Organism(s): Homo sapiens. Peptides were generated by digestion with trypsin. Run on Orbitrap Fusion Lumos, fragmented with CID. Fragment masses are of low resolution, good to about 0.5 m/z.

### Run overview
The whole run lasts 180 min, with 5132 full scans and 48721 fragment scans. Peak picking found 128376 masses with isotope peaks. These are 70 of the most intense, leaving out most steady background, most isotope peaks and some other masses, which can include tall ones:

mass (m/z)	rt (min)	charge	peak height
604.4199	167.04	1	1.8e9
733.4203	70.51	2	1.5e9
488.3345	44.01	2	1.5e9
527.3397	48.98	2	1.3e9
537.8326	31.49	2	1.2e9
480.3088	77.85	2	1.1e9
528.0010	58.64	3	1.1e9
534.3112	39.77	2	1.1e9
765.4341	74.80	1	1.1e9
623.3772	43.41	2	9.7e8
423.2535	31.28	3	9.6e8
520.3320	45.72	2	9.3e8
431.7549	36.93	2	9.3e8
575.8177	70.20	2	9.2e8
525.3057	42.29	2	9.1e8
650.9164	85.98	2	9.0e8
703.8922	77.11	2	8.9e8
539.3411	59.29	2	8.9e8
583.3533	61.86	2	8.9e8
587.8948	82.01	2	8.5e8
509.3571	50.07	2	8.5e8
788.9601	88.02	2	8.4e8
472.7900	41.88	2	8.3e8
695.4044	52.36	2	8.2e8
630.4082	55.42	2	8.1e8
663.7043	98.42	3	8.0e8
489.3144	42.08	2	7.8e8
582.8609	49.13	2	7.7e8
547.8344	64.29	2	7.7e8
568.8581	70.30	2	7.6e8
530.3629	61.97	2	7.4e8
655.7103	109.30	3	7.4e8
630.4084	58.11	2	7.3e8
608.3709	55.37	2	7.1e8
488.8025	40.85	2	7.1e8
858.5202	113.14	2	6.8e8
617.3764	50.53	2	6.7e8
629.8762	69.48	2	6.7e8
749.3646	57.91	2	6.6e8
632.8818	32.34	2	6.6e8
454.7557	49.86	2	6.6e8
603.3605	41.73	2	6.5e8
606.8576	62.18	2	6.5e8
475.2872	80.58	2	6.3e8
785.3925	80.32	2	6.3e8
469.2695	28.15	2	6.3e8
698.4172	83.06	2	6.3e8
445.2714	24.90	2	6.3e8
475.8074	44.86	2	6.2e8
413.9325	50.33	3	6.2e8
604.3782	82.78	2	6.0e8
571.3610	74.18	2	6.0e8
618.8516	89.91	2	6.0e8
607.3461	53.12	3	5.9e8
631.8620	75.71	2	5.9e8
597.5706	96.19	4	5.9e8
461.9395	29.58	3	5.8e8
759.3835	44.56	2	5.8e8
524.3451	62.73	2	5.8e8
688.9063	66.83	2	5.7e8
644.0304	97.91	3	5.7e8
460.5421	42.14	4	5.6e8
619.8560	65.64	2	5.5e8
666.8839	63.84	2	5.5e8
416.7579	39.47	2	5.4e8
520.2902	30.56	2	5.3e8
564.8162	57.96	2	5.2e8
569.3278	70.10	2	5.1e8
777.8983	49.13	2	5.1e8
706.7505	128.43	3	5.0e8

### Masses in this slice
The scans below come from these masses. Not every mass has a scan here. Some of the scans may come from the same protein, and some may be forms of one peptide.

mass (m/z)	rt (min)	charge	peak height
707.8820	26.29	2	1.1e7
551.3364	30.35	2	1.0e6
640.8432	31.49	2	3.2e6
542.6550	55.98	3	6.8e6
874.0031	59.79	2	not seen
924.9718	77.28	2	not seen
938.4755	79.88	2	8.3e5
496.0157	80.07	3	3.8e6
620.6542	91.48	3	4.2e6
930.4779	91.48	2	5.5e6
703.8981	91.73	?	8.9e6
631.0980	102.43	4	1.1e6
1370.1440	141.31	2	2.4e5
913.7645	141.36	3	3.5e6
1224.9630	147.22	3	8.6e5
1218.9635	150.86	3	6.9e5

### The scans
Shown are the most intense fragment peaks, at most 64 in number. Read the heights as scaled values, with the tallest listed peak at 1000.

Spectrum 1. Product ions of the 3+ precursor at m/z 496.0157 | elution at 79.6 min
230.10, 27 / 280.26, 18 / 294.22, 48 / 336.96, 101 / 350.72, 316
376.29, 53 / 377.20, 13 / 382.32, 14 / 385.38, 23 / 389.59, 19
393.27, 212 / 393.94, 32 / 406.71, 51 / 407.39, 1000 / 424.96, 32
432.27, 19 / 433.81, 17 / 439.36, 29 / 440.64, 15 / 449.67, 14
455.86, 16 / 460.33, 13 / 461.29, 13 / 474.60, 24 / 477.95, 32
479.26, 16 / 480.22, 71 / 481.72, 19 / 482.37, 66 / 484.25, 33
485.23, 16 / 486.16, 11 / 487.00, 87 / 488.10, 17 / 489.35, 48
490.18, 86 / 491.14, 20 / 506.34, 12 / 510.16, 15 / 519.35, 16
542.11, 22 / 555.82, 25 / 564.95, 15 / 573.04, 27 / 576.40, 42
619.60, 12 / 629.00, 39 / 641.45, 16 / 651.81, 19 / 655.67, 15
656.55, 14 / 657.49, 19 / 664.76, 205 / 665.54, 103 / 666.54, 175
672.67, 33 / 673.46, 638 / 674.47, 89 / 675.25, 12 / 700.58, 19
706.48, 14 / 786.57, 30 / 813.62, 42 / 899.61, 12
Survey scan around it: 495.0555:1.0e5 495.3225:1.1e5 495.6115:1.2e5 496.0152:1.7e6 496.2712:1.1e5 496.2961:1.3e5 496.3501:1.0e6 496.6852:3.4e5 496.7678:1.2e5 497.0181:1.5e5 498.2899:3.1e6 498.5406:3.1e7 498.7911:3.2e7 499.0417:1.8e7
Top hit: (tmt)-K(tmt)LLPSLK(tmt)
Posterior probability: 99%
Annotated peaks: 294.22 is b1++, 336.96 is y4++, 350.72 is b2++, 376.29 is y1, 377.20 is y1 M+1, 393.94 is y5++, 407.39 is b3++, 489.35 is y2, 490.18 is prec-H2O+++, 555.82 is b6++, 576.40 is y3, 673.46 is y4, 674.47 is y4 M+1, 786.57 is y5, 813.62 is b3

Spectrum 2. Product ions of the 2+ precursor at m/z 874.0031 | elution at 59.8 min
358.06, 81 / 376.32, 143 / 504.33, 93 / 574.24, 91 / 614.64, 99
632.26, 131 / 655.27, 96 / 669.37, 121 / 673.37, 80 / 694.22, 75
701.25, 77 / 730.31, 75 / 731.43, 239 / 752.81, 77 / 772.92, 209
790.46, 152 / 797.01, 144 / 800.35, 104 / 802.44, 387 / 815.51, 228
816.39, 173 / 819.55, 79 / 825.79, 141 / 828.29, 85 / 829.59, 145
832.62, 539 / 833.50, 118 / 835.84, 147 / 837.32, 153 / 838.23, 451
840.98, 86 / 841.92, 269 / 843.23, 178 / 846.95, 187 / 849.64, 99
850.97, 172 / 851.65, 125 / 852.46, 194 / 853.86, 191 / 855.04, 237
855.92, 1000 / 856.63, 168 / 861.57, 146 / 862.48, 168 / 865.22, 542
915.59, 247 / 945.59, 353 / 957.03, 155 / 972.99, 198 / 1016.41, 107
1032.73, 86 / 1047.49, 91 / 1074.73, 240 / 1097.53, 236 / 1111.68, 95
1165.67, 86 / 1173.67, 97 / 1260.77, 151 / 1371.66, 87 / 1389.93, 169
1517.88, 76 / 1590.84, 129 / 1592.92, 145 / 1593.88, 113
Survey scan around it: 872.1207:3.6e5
Top hit: (tmt)-QESVELTVQQK(tmt)
Posterior probability: 99%
Annotated peaks: 376.32 is y1, 504.33 is y2, 574.24 is b3, 632.26 is y3, 673.37 is b4, 731.43 is y4, 802.44 is b5, 815.51 is y5-NH3, 832.62 is y5, 833.50 is y5 M+1, 865.22 is prec-H2O++, 915.59 is b6, 945.59 is y6, 1074.73 is y7, 1173.67 is y8, 1260.77 is y9, 1389.93 is y10

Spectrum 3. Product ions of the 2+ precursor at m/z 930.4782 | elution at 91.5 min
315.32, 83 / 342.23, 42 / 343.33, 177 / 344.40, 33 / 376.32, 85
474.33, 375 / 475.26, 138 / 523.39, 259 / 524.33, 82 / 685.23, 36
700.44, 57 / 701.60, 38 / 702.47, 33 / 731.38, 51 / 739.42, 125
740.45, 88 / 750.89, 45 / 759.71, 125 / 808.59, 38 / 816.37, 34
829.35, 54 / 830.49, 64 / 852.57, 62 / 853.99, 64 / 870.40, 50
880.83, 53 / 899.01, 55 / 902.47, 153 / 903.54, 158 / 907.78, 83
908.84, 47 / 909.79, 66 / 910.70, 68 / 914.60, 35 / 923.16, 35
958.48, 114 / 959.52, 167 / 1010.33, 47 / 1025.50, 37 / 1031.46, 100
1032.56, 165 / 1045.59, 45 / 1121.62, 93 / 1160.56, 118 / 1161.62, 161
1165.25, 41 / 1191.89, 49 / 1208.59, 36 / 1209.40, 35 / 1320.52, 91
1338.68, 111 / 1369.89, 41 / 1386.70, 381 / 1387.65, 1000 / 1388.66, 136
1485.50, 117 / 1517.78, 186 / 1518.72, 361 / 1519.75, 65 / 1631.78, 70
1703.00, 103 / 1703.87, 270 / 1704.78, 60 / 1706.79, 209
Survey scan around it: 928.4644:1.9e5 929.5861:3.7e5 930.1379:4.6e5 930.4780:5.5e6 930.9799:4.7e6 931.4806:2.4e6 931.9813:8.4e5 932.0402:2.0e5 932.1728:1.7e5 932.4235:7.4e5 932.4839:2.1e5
Top hit: (tmt)-IMPEEEYSEFK(tmt)
Posterior probability: 99%
Annotated peaks: 315.32 is a1, 343.33 is b1, 376.32 is y1, 474.33 is b2, 475.26 is b2 M+1, 523.39 is y2, 524.33 is y2 M+1, 700.44 is b4, 739.42 is y4, 759.71 is y10++, 829.35 is b5, 902.47 is y5, 958.48 is b6, 1031.46 is y6, 1121.62 is b7, 1160.56 is y7, 1208.59 is b8, 1209.40 is b8 M+1, 1386.70 is y9, 1517.78 is y10

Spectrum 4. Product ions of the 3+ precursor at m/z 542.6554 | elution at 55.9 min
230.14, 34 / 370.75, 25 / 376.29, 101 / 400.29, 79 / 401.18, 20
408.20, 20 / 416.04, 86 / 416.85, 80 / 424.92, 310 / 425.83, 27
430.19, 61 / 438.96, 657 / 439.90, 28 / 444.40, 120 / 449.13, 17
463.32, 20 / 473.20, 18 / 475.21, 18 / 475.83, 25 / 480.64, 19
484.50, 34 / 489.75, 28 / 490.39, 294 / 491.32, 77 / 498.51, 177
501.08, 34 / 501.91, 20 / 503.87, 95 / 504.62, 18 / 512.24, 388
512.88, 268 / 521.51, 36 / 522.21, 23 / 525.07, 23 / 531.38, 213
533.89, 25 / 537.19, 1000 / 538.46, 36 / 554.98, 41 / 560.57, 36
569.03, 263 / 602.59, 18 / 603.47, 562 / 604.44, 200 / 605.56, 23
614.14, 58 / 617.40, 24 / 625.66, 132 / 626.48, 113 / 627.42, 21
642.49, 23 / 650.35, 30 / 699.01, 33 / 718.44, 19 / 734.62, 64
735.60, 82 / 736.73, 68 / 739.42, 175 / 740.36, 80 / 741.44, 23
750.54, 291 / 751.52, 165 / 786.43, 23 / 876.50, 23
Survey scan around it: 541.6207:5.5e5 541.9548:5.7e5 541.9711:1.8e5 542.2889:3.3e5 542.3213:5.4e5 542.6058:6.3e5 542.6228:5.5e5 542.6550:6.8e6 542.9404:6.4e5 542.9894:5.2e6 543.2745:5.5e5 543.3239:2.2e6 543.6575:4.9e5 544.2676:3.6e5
Top hit: (tmt)-AVPQNHFLNK(tmt)
Posterior probability: 99%
Annotated peaks: 376.29 is y1, 400.29 is b2, 401.18 is b2 M+1, 438.96 is b6++, 444.40 is y5++, 490.39 is y2, 491.32 is y2 M+1, 512.24 is b7++, 569.03 is b8++, 603.47 is y3, 604.44 is y3 M+1, 614.14 is y8++, 739.42 is b5, 740.36 is b5 M+1, 750.54 is y4, 751.52 is y4 M+1, 876.50 is b6

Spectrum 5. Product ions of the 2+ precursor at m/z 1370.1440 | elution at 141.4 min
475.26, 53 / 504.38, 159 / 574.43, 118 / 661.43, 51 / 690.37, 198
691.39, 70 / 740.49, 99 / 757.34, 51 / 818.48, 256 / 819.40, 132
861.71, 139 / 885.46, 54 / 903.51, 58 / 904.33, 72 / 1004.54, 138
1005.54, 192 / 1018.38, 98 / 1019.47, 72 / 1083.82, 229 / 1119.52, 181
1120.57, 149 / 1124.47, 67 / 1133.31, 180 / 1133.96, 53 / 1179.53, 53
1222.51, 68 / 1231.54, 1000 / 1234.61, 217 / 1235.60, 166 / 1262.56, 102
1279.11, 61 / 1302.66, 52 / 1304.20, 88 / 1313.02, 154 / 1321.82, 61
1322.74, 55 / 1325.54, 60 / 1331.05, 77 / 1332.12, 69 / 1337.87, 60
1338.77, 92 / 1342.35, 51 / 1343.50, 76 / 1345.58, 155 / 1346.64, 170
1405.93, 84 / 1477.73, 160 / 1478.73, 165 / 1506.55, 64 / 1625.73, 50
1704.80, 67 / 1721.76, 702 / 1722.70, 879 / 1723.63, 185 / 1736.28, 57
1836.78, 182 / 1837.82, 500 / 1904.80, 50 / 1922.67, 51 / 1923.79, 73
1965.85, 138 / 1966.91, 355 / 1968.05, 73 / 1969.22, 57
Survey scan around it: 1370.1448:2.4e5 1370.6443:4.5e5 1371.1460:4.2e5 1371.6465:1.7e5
Top hit: DYPVVSIEDPFDQDDWGAWQK(tmt)
Posterior probability: 99%
Annotated peaks: 475.26 is b4, 504.38 is y2, 574.43 is b5, 661.43 is b6, 690.37 is y3, 691.39 is y3 M+1, 757.34 is b7-NH3, 818.48 is y5, 819.40 is y5 M+1, 861.71 is y12++, 885.46 is b8-H2O, 903.51 is b8, 1004.54 is y6, 1018.38 is b9, 1019.47 is b9 M+1, 1083.82 is y16++, 1119.52 is y7, 1120.57 is y7 M+1, 1133.31 is y17++, 1231.54 is y19++, 1234.61 is y8, 1235.60 is y8 M+1, 1262.56 is b11, 1313.02 is y20++, 1345.58 is y9-NH3, 1477.73 is y10, 1478.73 is y10 M+1, 1704.80 is y12-NH3, 1721.76 is y12, 1722.70 is y12 M+1, 1836.78 is y13, 1904.80 is b16-NH3, 1965.85 is y14

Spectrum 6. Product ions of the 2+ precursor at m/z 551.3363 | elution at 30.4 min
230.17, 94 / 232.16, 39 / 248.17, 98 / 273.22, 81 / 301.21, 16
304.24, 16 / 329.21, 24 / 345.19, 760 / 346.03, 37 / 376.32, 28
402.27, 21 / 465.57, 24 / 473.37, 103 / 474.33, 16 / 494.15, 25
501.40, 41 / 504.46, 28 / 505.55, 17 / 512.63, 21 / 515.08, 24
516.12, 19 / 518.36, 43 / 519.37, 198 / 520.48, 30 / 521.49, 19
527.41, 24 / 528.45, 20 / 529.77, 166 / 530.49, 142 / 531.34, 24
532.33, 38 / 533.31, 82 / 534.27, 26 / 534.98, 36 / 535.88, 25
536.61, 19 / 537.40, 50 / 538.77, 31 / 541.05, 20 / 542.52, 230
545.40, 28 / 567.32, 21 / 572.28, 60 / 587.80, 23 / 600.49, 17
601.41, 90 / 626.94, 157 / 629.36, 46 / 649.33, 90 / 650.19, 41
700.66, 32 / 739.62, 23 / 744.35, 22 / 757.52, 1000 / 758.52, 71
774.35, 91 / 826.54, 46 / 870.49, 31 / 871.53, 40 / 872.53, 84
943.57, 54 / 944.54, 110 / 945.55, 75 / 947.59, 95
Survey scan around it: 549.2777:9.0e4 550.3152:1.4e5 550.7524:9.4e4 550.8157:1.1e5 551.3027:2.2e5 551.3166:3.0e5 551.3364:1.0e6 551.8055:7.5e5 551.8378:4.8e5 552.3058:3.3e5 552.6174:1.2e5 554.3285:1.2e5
Top hit: none found

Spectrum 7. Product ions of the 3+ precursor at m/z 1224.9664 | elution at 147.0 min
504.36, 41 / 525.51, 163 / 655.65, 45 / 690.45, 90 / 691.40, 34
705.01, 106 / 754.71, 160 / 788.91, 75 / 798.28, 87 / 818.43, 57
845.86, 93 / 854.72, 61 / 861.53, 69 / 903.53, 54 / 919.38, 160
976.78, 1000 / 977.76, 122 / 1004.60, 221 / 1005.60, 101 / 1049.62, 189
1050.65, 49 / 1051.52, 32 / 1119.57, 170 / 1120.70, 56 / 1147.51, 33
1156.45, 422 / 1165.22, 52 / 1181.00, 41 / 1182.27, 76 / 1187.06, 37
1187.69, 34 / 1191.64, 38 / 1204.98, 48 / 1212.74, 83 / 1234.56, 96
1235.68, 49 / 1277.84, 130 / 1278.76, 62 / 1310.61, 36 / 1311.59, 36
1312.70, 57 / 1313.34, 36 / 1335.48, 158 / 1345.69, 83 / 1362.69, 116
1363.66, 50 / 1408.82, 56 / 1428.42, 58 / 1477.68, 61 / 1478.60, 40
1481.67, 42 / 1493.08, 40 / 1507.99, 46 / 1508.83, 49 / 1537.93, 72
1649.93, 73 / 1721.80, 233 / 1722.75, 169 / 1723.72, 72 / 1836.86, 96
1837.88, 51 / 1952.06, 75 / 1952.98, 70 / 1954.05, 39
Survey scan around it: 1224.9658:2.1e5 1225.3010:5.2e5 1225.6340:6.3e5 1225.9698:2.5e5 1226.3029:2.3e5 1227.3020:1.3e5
Compared with scan 5, the neutral mass is about 933.60 Da heavier. The peaks in common include scan 5's y6, y7, y8, y10, y12, y12++, y13 and y20++. Moved by the same mass: that scan's b4 to 1408.82 (b8 here), b5 to 1507.99 (b9 here), b9 to 1952.06 (b13 here).
Top hit: (tmt)-SFIK(tmt)DYPVVSIEDPFDQDDWGAWQK(tmt)
Posterior probability: 99%
Annotated peaks: 504.36 is y2, 525.51 is b5++, 690.45 is y3, 691.40 is y3 M+1, 705.01 is b8++, 754.71 is b9++, 798.28 is b10++, 818.43 is y5, 854.72 is b11++, 861.53 is y12++, 919.38 is b12++ or y13++, 976.78 is b13++, 1004.60 is y6, 1005.60 is y6 M+1, 1049.62 is b5, 1050.65 is b5 M+1, 1119.57 is y7, 1120.70 is y7 M+1, 1156.45 is b16++, 1212.74 is b6, 1234.56 is y8, 1235.68 is y8 M+1, 1277.84 is b18++, 1312.70 is y20++, 1335.48 is b19++, 1345.69 is y9-NH3, 1362.69 is y9, 1363.66 is y9 M+1, 1408.82 is b8, 1428.42 is b20++, 1477.68 is y10, 1478.60 is y10 M+1, 1507.99 is b9, 1508.83 is b9 M+1, 1721.80 is y12, 1722.75 is y12 M+1, 1836.86 is y13, 1837.88 is y13 M+1, 1952.06 is b13, 1952.98 is b13 M+1

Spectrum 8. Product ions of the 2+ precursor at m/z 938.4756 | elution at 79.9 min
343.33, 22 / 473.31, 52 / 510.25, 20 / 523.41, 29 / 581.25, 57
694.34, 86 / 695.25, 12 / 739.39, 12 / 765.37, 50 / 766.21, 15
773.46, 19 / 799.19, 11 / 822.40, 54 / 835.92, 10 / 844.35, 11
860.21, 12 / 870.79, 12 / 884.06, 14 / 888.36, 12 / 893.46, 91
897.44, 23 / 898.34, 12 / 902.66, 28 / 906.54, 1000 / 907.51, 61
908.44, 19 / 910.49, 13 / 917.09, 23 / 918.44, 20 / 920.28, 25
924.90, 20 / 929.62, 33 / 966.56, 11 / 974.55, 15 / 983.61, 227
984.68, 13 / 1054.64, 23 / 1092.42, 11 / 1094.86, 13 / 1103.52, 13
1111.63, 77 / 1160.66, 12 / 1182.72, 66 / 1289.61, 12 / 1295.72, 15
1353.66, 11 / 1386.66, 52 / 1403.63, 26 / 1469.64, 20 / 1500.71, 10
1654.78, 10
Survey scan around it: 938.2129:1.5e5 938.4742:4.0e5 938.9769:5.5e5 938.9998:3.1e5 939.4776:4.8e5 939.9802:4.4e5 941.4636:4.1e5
Compared with scan 3, this peptide measures about 15.99 Da heavier. The peaks in common include that scan's b1, y2, y5 and y9. Shifted by that mass: that scan's b6 to 974.55.
Top hit: (tmt)-IM(ox)PEEEYSEFK(tmt)
Posterior probability: 90%
Annotated peaks: 343.33 is b1, 473.31 is b2-NH3, 523.41 is y2, 902.66 is y5, 929.62 is prec-H2O++, 974.55 is b6, 1386.66 is y9

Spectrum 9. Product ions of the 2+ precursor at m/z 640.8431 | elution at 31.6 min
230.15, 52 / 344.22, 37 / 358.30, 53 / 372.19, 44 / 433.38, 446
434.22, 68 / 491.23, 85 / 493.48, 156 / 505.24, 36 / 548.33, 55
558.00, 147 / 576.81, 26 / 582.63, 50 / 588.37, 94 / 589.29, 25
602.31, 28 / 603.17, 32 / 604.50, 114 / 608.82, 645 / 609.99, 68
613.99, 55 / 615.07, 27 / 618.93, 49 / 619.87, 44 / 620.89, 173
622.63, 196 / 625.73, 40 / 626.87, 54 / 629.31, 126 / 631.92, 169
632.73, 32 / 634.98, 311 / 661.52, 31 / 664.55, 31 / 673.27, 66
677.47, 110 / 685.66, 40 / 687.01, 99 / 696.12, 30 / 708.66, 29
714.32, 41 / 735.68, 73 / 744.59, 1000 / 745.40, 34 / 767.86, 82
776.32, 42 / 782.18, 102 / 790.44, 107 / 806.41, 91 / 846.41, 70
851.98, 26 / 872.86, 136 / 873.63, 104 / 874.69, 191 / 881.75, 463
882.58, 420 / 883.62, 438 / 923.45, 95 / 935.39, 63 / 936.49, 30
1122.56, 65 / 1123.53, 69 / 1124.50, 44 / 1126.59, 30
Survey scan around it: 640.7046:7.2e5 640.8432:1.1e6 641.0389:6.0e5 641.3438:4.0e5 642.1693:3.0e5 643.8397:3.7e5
Top hit: (tmt)-QFVGETQSR
Posterior probability: 90%
Annotated peaks: 358.30 is b1, 372.19 is y3-H2O, 491.23 is y4, 505.24 is b2, 602.31 is y5-H2O, 604.50 is b3, 631.92 is prec-H2O++, 661.52 is b4, 677.47 is y6, 776.32 is y7, 790.44 is b5, 923.45 is y8

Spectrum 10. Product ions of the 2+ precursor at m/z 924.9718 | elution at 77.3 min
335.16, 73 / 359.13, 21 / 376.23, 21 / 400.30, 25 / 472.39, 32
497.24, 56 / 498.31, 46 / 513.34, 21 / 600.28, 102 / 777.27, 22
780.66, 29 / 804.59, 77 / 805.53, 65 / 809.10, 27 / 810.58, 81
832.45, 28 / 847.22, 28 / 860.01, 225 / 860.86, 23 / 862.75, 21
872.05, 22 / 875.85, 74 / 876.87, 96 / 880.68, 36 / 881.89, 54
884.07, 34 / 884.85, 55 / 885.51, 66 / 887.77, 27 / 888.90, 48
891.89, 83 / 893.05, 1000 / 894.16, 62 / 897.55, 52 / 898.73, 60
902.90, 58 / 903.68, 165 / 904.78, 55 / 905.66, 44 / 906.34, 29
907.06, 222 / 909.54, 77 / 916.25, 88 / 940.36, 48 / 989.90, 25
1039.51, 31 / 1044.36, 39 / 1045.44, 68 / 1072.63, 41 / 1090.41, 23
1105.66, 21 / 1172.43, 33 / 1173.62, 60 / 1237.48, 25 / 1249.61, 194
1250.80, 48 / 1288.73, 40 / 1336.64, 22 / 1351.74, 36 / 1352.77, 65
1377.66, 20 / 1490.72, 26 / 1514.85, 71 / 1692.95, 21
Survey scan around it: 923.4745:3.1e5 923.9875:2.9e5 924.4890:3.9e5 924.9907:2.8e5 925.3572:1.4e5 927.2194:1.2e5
Top hit: (tmt)-ELQPIVYTPEDC(cam)R
Posterior probability: 99%
Annotated peaks: 335.16 is y2, 359.13 is b1, 472.39 is b2, 600.28 is b3, 777.27 is y6, 810.58 is b5, 909.54 is b6, 916.25 is prec-H2O++, 940.36 is y7, 1039.51 is y8, 1072.63 is b7, 1173.62 is b8, 1249.61 is y10, 1250.80 is y10 M+1, 1377.66 is y11, 1490.72 is y12, 1514.85 is b11

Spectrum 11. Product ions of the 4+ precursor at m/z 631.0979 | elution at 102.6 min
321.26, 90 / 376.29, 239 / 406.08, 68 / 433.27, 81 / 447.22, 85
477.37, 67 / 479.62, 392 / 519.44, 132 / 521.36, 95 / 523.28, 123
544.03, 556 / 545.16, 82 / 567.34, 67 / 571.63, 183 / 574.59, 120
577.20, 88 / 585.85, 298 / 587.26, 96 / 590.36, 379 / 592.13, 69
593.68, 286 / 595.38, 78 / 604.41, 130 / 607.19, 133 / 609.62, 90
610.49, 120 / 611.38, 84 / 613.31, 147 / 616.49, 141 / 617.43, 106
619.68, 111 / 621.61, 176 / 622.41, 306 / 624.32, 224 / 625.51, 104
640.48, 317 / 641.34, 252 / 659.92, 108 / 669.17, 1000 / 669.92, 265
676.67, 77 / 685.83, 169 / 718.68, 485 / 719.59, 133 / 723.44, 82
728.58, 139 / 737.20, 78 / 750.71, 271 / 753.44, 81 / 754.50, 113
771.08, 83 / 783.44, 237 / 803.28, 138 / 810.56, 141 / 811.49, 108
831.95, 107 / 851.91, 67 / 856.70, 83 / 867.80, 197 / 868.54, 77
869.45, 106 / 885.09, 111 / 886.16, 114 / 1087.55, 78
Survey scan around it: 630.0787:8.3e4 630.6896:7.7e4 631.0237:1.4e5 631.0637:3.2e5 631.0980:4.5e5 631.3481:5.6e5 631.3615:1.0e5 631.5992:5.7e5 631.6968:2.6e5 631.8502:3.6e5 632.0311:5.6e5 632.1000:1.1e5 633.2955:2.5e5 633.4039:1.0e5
Top hit: (tmt)-SLPLIGFEVGPPEAGERPDRR
Posterior probability: 90%
Annotated peaks: 479.62 is y13+++ or b7++, 590.36 is y16+++, 592.13 is y10++, 640.48 is b4 or y11++, 669.17 is y12++, 718.68 is y13++, 753.44 is b5, 810.56 is b6, 856.70 is y15++, 868.54 is y7-NH3, 885.09 is y16++

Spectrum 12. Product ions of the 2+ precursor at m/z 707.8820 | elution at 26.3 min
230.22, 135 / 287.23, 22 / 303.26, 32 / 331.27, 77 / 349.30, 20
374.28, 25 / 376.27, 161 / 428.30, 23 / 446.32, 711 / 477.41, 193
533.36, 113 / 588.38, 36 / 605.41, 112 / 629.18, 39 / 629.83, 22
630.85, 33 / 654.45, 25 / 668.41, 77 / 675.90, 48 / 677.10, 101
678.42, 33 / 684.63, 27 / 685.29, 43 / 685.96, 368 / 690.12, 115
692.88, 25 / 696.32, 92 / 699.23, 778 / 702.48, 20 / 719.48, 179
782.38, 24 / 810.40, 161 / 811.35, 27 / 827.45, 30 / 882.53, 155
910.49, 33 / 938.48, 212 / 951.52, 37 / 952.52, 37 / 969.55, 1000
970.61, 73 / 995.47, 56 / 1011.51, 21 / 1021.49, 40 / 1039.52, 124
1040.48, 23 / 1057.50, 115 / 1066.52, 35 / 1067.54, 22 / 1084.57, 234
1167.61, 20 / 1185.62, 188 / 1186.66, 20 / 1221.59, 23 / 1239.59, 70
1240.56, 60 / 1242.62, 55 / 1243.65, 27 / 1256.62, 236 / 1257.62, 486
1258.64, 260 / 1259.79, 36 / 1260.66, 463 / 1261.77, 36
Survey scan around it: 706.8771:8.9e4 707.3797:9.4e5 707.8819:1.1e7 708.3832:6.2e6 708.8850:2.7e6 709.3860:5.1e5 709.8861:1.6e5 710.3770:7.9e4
Top hit: (tmt)-TDSYNQTK(tmt)
Posterior probability: 99%
Annotated peaks: 303.26 is a1, 331.27 is b1, 376.27 is y1, 428.30 is b2-H2O, 446.32 is b2, 477.41 is y2, 533.36 is b3, 588.38 is y3-NH3, 605.41 is y3, 668.41 is a4, 678.42 is b4-H2O, 696.32 is b4, 699.23 is prec-H2O++, 702.48 is y4-NH3, 719.48 is y4, 782.38 is a5, 810.40 is b5, 811.35 is b5 M+1, 882.53 is y5, 910.49 is a6, 938.48 is b6, 951.52 is y6-H2O, 969.55 is y6, 970.61 is y6 M+1, 1011.51 is a7, 1021.49 is b7-H2O, 1039.52 is b7, 1040.48 is b7 M+1, 1066.52 is y7-H2O, 1084.57 is y7

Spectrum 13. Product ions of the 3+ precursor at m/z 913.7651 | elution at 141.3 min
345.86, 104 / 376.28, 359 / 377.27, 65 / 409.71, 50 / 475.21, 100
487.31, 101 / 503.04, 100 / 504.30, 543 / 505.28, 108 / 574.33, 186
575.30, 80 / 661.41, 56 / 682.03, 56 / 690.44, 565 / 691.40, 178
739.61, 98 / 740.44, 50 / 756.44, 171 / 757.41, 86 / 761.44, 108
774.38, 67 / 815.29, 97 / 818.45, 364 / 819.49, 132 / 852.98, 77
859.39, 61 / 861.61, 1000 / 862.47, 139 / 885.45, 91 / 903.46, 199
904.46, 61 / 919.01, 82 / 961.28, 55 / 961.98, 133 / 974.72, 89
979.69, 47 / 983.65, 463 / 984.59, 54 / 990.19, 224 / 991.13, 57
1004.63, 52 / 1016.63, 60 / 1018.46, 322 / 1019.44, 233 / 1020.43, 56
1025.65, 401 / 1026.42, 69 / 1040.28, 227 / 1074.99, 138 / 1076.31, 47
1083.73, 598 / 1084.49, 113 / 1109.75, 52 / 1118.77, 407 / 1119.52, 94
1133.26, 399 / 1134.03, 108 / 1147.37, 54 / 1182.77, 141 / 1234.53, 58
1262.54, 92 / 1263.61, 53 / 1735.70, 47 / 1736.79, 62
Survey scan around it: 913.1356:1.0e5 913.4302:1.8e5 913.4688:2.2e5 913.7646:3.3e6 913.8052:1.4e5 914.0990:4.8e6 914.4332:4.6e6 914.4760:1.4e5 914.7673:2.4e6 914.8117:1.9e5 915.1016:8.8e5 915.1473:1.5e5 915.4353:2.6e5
The same neutral mass as scan 5, in a different charge state and at about the same time. The peaks in common include scan 5's y3, y5, y6, y7, y8, y12++, y16++ and y17++.
Top hit: DYPVVSIEDPFDQDDWGAWQK(tmt)
Posterior probability: 99%
Annotated peaks: 345.86 is y3++, 376.28 is y1, 377.27 is y1 M+1, 409.71 is y5++, 475.21 is b4, 487.31 is y2-NH3, 503.04 is y6++, 504.30 is y2, 505.28 is y2 M+1, 574.33 is b5, 575.30 is b5 M+1, 661.41 is b6, 682.03 is y9++, 690.44 is y3, 691.40 is y3 M+1, 739.61 is y10++, 756.44 is b7-H2O, 757.41 is b7-H2O M+1, 761.44 is y4, 774.38 is b7, 818.45 is y5, 819.49 is y5 M+1, 859.39 is b15-H2O++, 861.61 is y12++, 885.45 is b8-H2O, 903.46 is b8, 904.46 is b8 M+1, 919.01 is y13++, 961.28 is b16++, 983.65 is y14++, 990.19 is b17++, 1004.63 is y6, 1016.63 is b18-H2O++, 1018.46 is b9, 1019.44 is b9 M+1, 1025.65 is b18++, 1040.28 is y15++, 1074.99 is y16-NH3++ or y16-H2O++, 1083.73 is y16++, 1118.77 is b19++, 1119.52 is y7, 1133.26 is y17++, 1182.77 is y18++ or b20++, 1234.53 is y8, 1262.54 is b11, 1263.61 is b11 M+1, 1735.70 is b15, 1736.79 is b15 M+1

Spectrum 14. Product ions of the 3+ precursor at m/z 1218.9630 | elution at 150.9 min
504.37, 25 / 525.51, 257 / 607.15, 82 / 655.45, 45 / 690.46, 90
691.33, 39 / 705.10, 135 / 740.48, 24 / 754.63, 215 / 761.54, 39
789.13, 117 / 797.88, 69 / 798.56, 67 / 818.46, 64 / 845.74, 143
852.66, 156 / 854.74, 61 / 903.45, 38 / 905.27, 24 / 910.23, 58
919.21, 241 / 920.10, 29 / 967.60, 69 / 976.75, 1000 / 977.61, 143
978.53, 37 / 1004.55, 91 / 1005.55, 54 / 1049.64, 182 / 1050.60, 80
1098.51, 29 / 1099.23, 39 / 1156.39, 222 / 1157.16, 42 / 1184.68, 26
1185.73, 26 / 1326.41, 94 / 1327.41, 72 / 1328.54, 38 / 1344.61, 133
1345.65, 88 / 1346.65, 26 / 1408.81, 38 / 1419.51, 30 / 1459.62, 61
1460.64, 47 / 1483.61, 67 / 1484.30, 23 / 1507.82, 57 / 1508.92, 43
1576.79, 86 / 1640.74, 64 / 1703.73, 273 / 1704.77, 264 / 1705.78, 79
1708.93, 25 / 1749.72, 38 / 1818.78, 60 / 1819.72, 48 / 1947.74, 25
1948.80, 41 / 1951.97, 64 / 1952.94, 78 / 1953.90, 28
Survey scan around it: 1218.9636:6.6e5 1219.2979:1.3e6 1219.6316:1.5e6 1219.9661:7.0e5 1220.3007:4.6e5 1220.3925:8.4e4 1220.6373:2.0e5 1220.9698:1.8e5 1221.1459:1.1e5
Top hit: (tmt)-SFIK(tmt)DYPVVSIEDPFDQD(-h2o)DWGAWQK(tmt)
Posterior probability: 35%
Alternatives: (tmt)-SFIK(tmt)DYPVVSIEDPFDQDD(-h2o)WGAWQK(tmt) (35%); (tmt)-SFIK(tmt)DYPVVSIEDPFD(-h2o)QDDWGAWQK(tmt) (15%)
Annotated peaks for the leading candidate: 504.37 is y2, 525.51 is b5++, 607.15 is b6++, 655.45 is b7++, 690.46 is y3, 691.33 is y3 M+1, 705.10 is b8++, 754.63 is b9++, 761.54 is y4, 789.13 is b10-H2O++, 797.88 is b10++, 818.46 is y5, 845.74 is b11-H2O++, 852.66 is y12++, 854.74 is b11++, 919.21 is b12++, 967.60 is b13-H2O++, 976.75 is b13++, 1004.55 is y6, 1005.55 is y6 M+1, 1049.64 is b5, 1050.60 is b5 M+1, 1098.51 is b15++, 1156.39 is b16++, 1184.68 is a6, 1326.41 is b19++, 1344.61 is y9, 1345.65 is y9 M+1, 1408.81 is b8, 1459.62 is y10, 1460.64 is y10 M+1, 1507.82 is b9, 1508.92 is b9 M+1, 1703.73 is y12, 1704.77 is y12 M+1, 1818.78 is y13, 1819.72 is y13 M+1, 1947.74 is y14, 1951.97 is b13, 1952.94 is b13 M+1

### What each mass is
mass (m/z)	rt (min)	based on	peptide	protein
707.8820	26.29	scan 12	(tmt)-TDSYNQTK(tmt)	CKAP2L
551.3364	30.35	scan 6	not assigned	-
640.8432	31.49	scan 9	(tmt)-QFVGETQSR	CKAP2L
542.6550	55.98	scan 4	(tmt)-AVPQNHFLNK(tmt)	CKAP2L
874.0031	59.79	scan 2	(tmt)-QESVELTVQQK(tmt)	FGD1
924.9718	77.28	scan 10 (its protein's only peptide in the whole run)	(tmt)-ELQPIVYTPEDC(cam)R	KIF18A (rests on one peptide)
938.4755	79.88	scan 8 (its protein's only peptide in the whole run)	(tmt)-IM(ox)PEEEYSEFK(tmt)	RASA1 (rests on one peptide)
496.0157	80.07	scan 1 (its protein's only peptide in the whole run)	(tmt)-K(tmt)LLPSLK(tmt)	FAM118B (rests on one peptide)
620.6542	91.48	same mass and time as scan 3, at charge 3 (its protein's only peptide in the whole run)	(tmt)-IMPEEEYSEFK(tmt)	RASA1 (rests on one peptide)
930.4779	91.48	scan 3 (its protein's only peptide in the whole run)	(tmt)-IMPEEEYSEFK(tmt)	RASA1 (rests on one peptide)
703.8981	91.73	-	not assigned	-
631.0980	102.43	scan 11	(tmt)-SLPLIGFEVGPPEAGERPDRR	FGD1
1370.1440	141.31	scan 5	DYPVVSIEDPFDQDDWGAWQK(tmt)	ENO1
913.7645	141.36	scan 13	DYPVVSIEDPFDQDDWGAWQK(tmt)	ENO1
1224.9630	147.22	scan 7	(tmt)-SFIK(tmt)DYPVVSIEDPFDQDDWGAWQK(tmt)	ENO1
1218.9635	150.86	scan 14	(tmt)-SFIK(tmt)DYPVVSIEDPFDQD(-h2o)DWGAWQK(tmt) (site uncertain)	ENO1

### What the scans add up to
- Scans 2 and 11: 2 peptides of FYVE, RhoGEF and PH domain-containing protein 1 (FGD1, P98174). These scans cover residues 363-373 and 867-887 of its 961 residues.
- Scans 4, 9 and 12: 3 peptides of Cytoskeleton-associated protein 2-like (CKAP2L, Q8IYA6). These scans cover residues 211-218, 244-252 and 425-434 of its 745 residues.
- Scans 5, 7, 13 and 14: 2 peptides of Alpha-enolase (ENO1, P06733). These scans cover residues 282-306 of its 434 residues.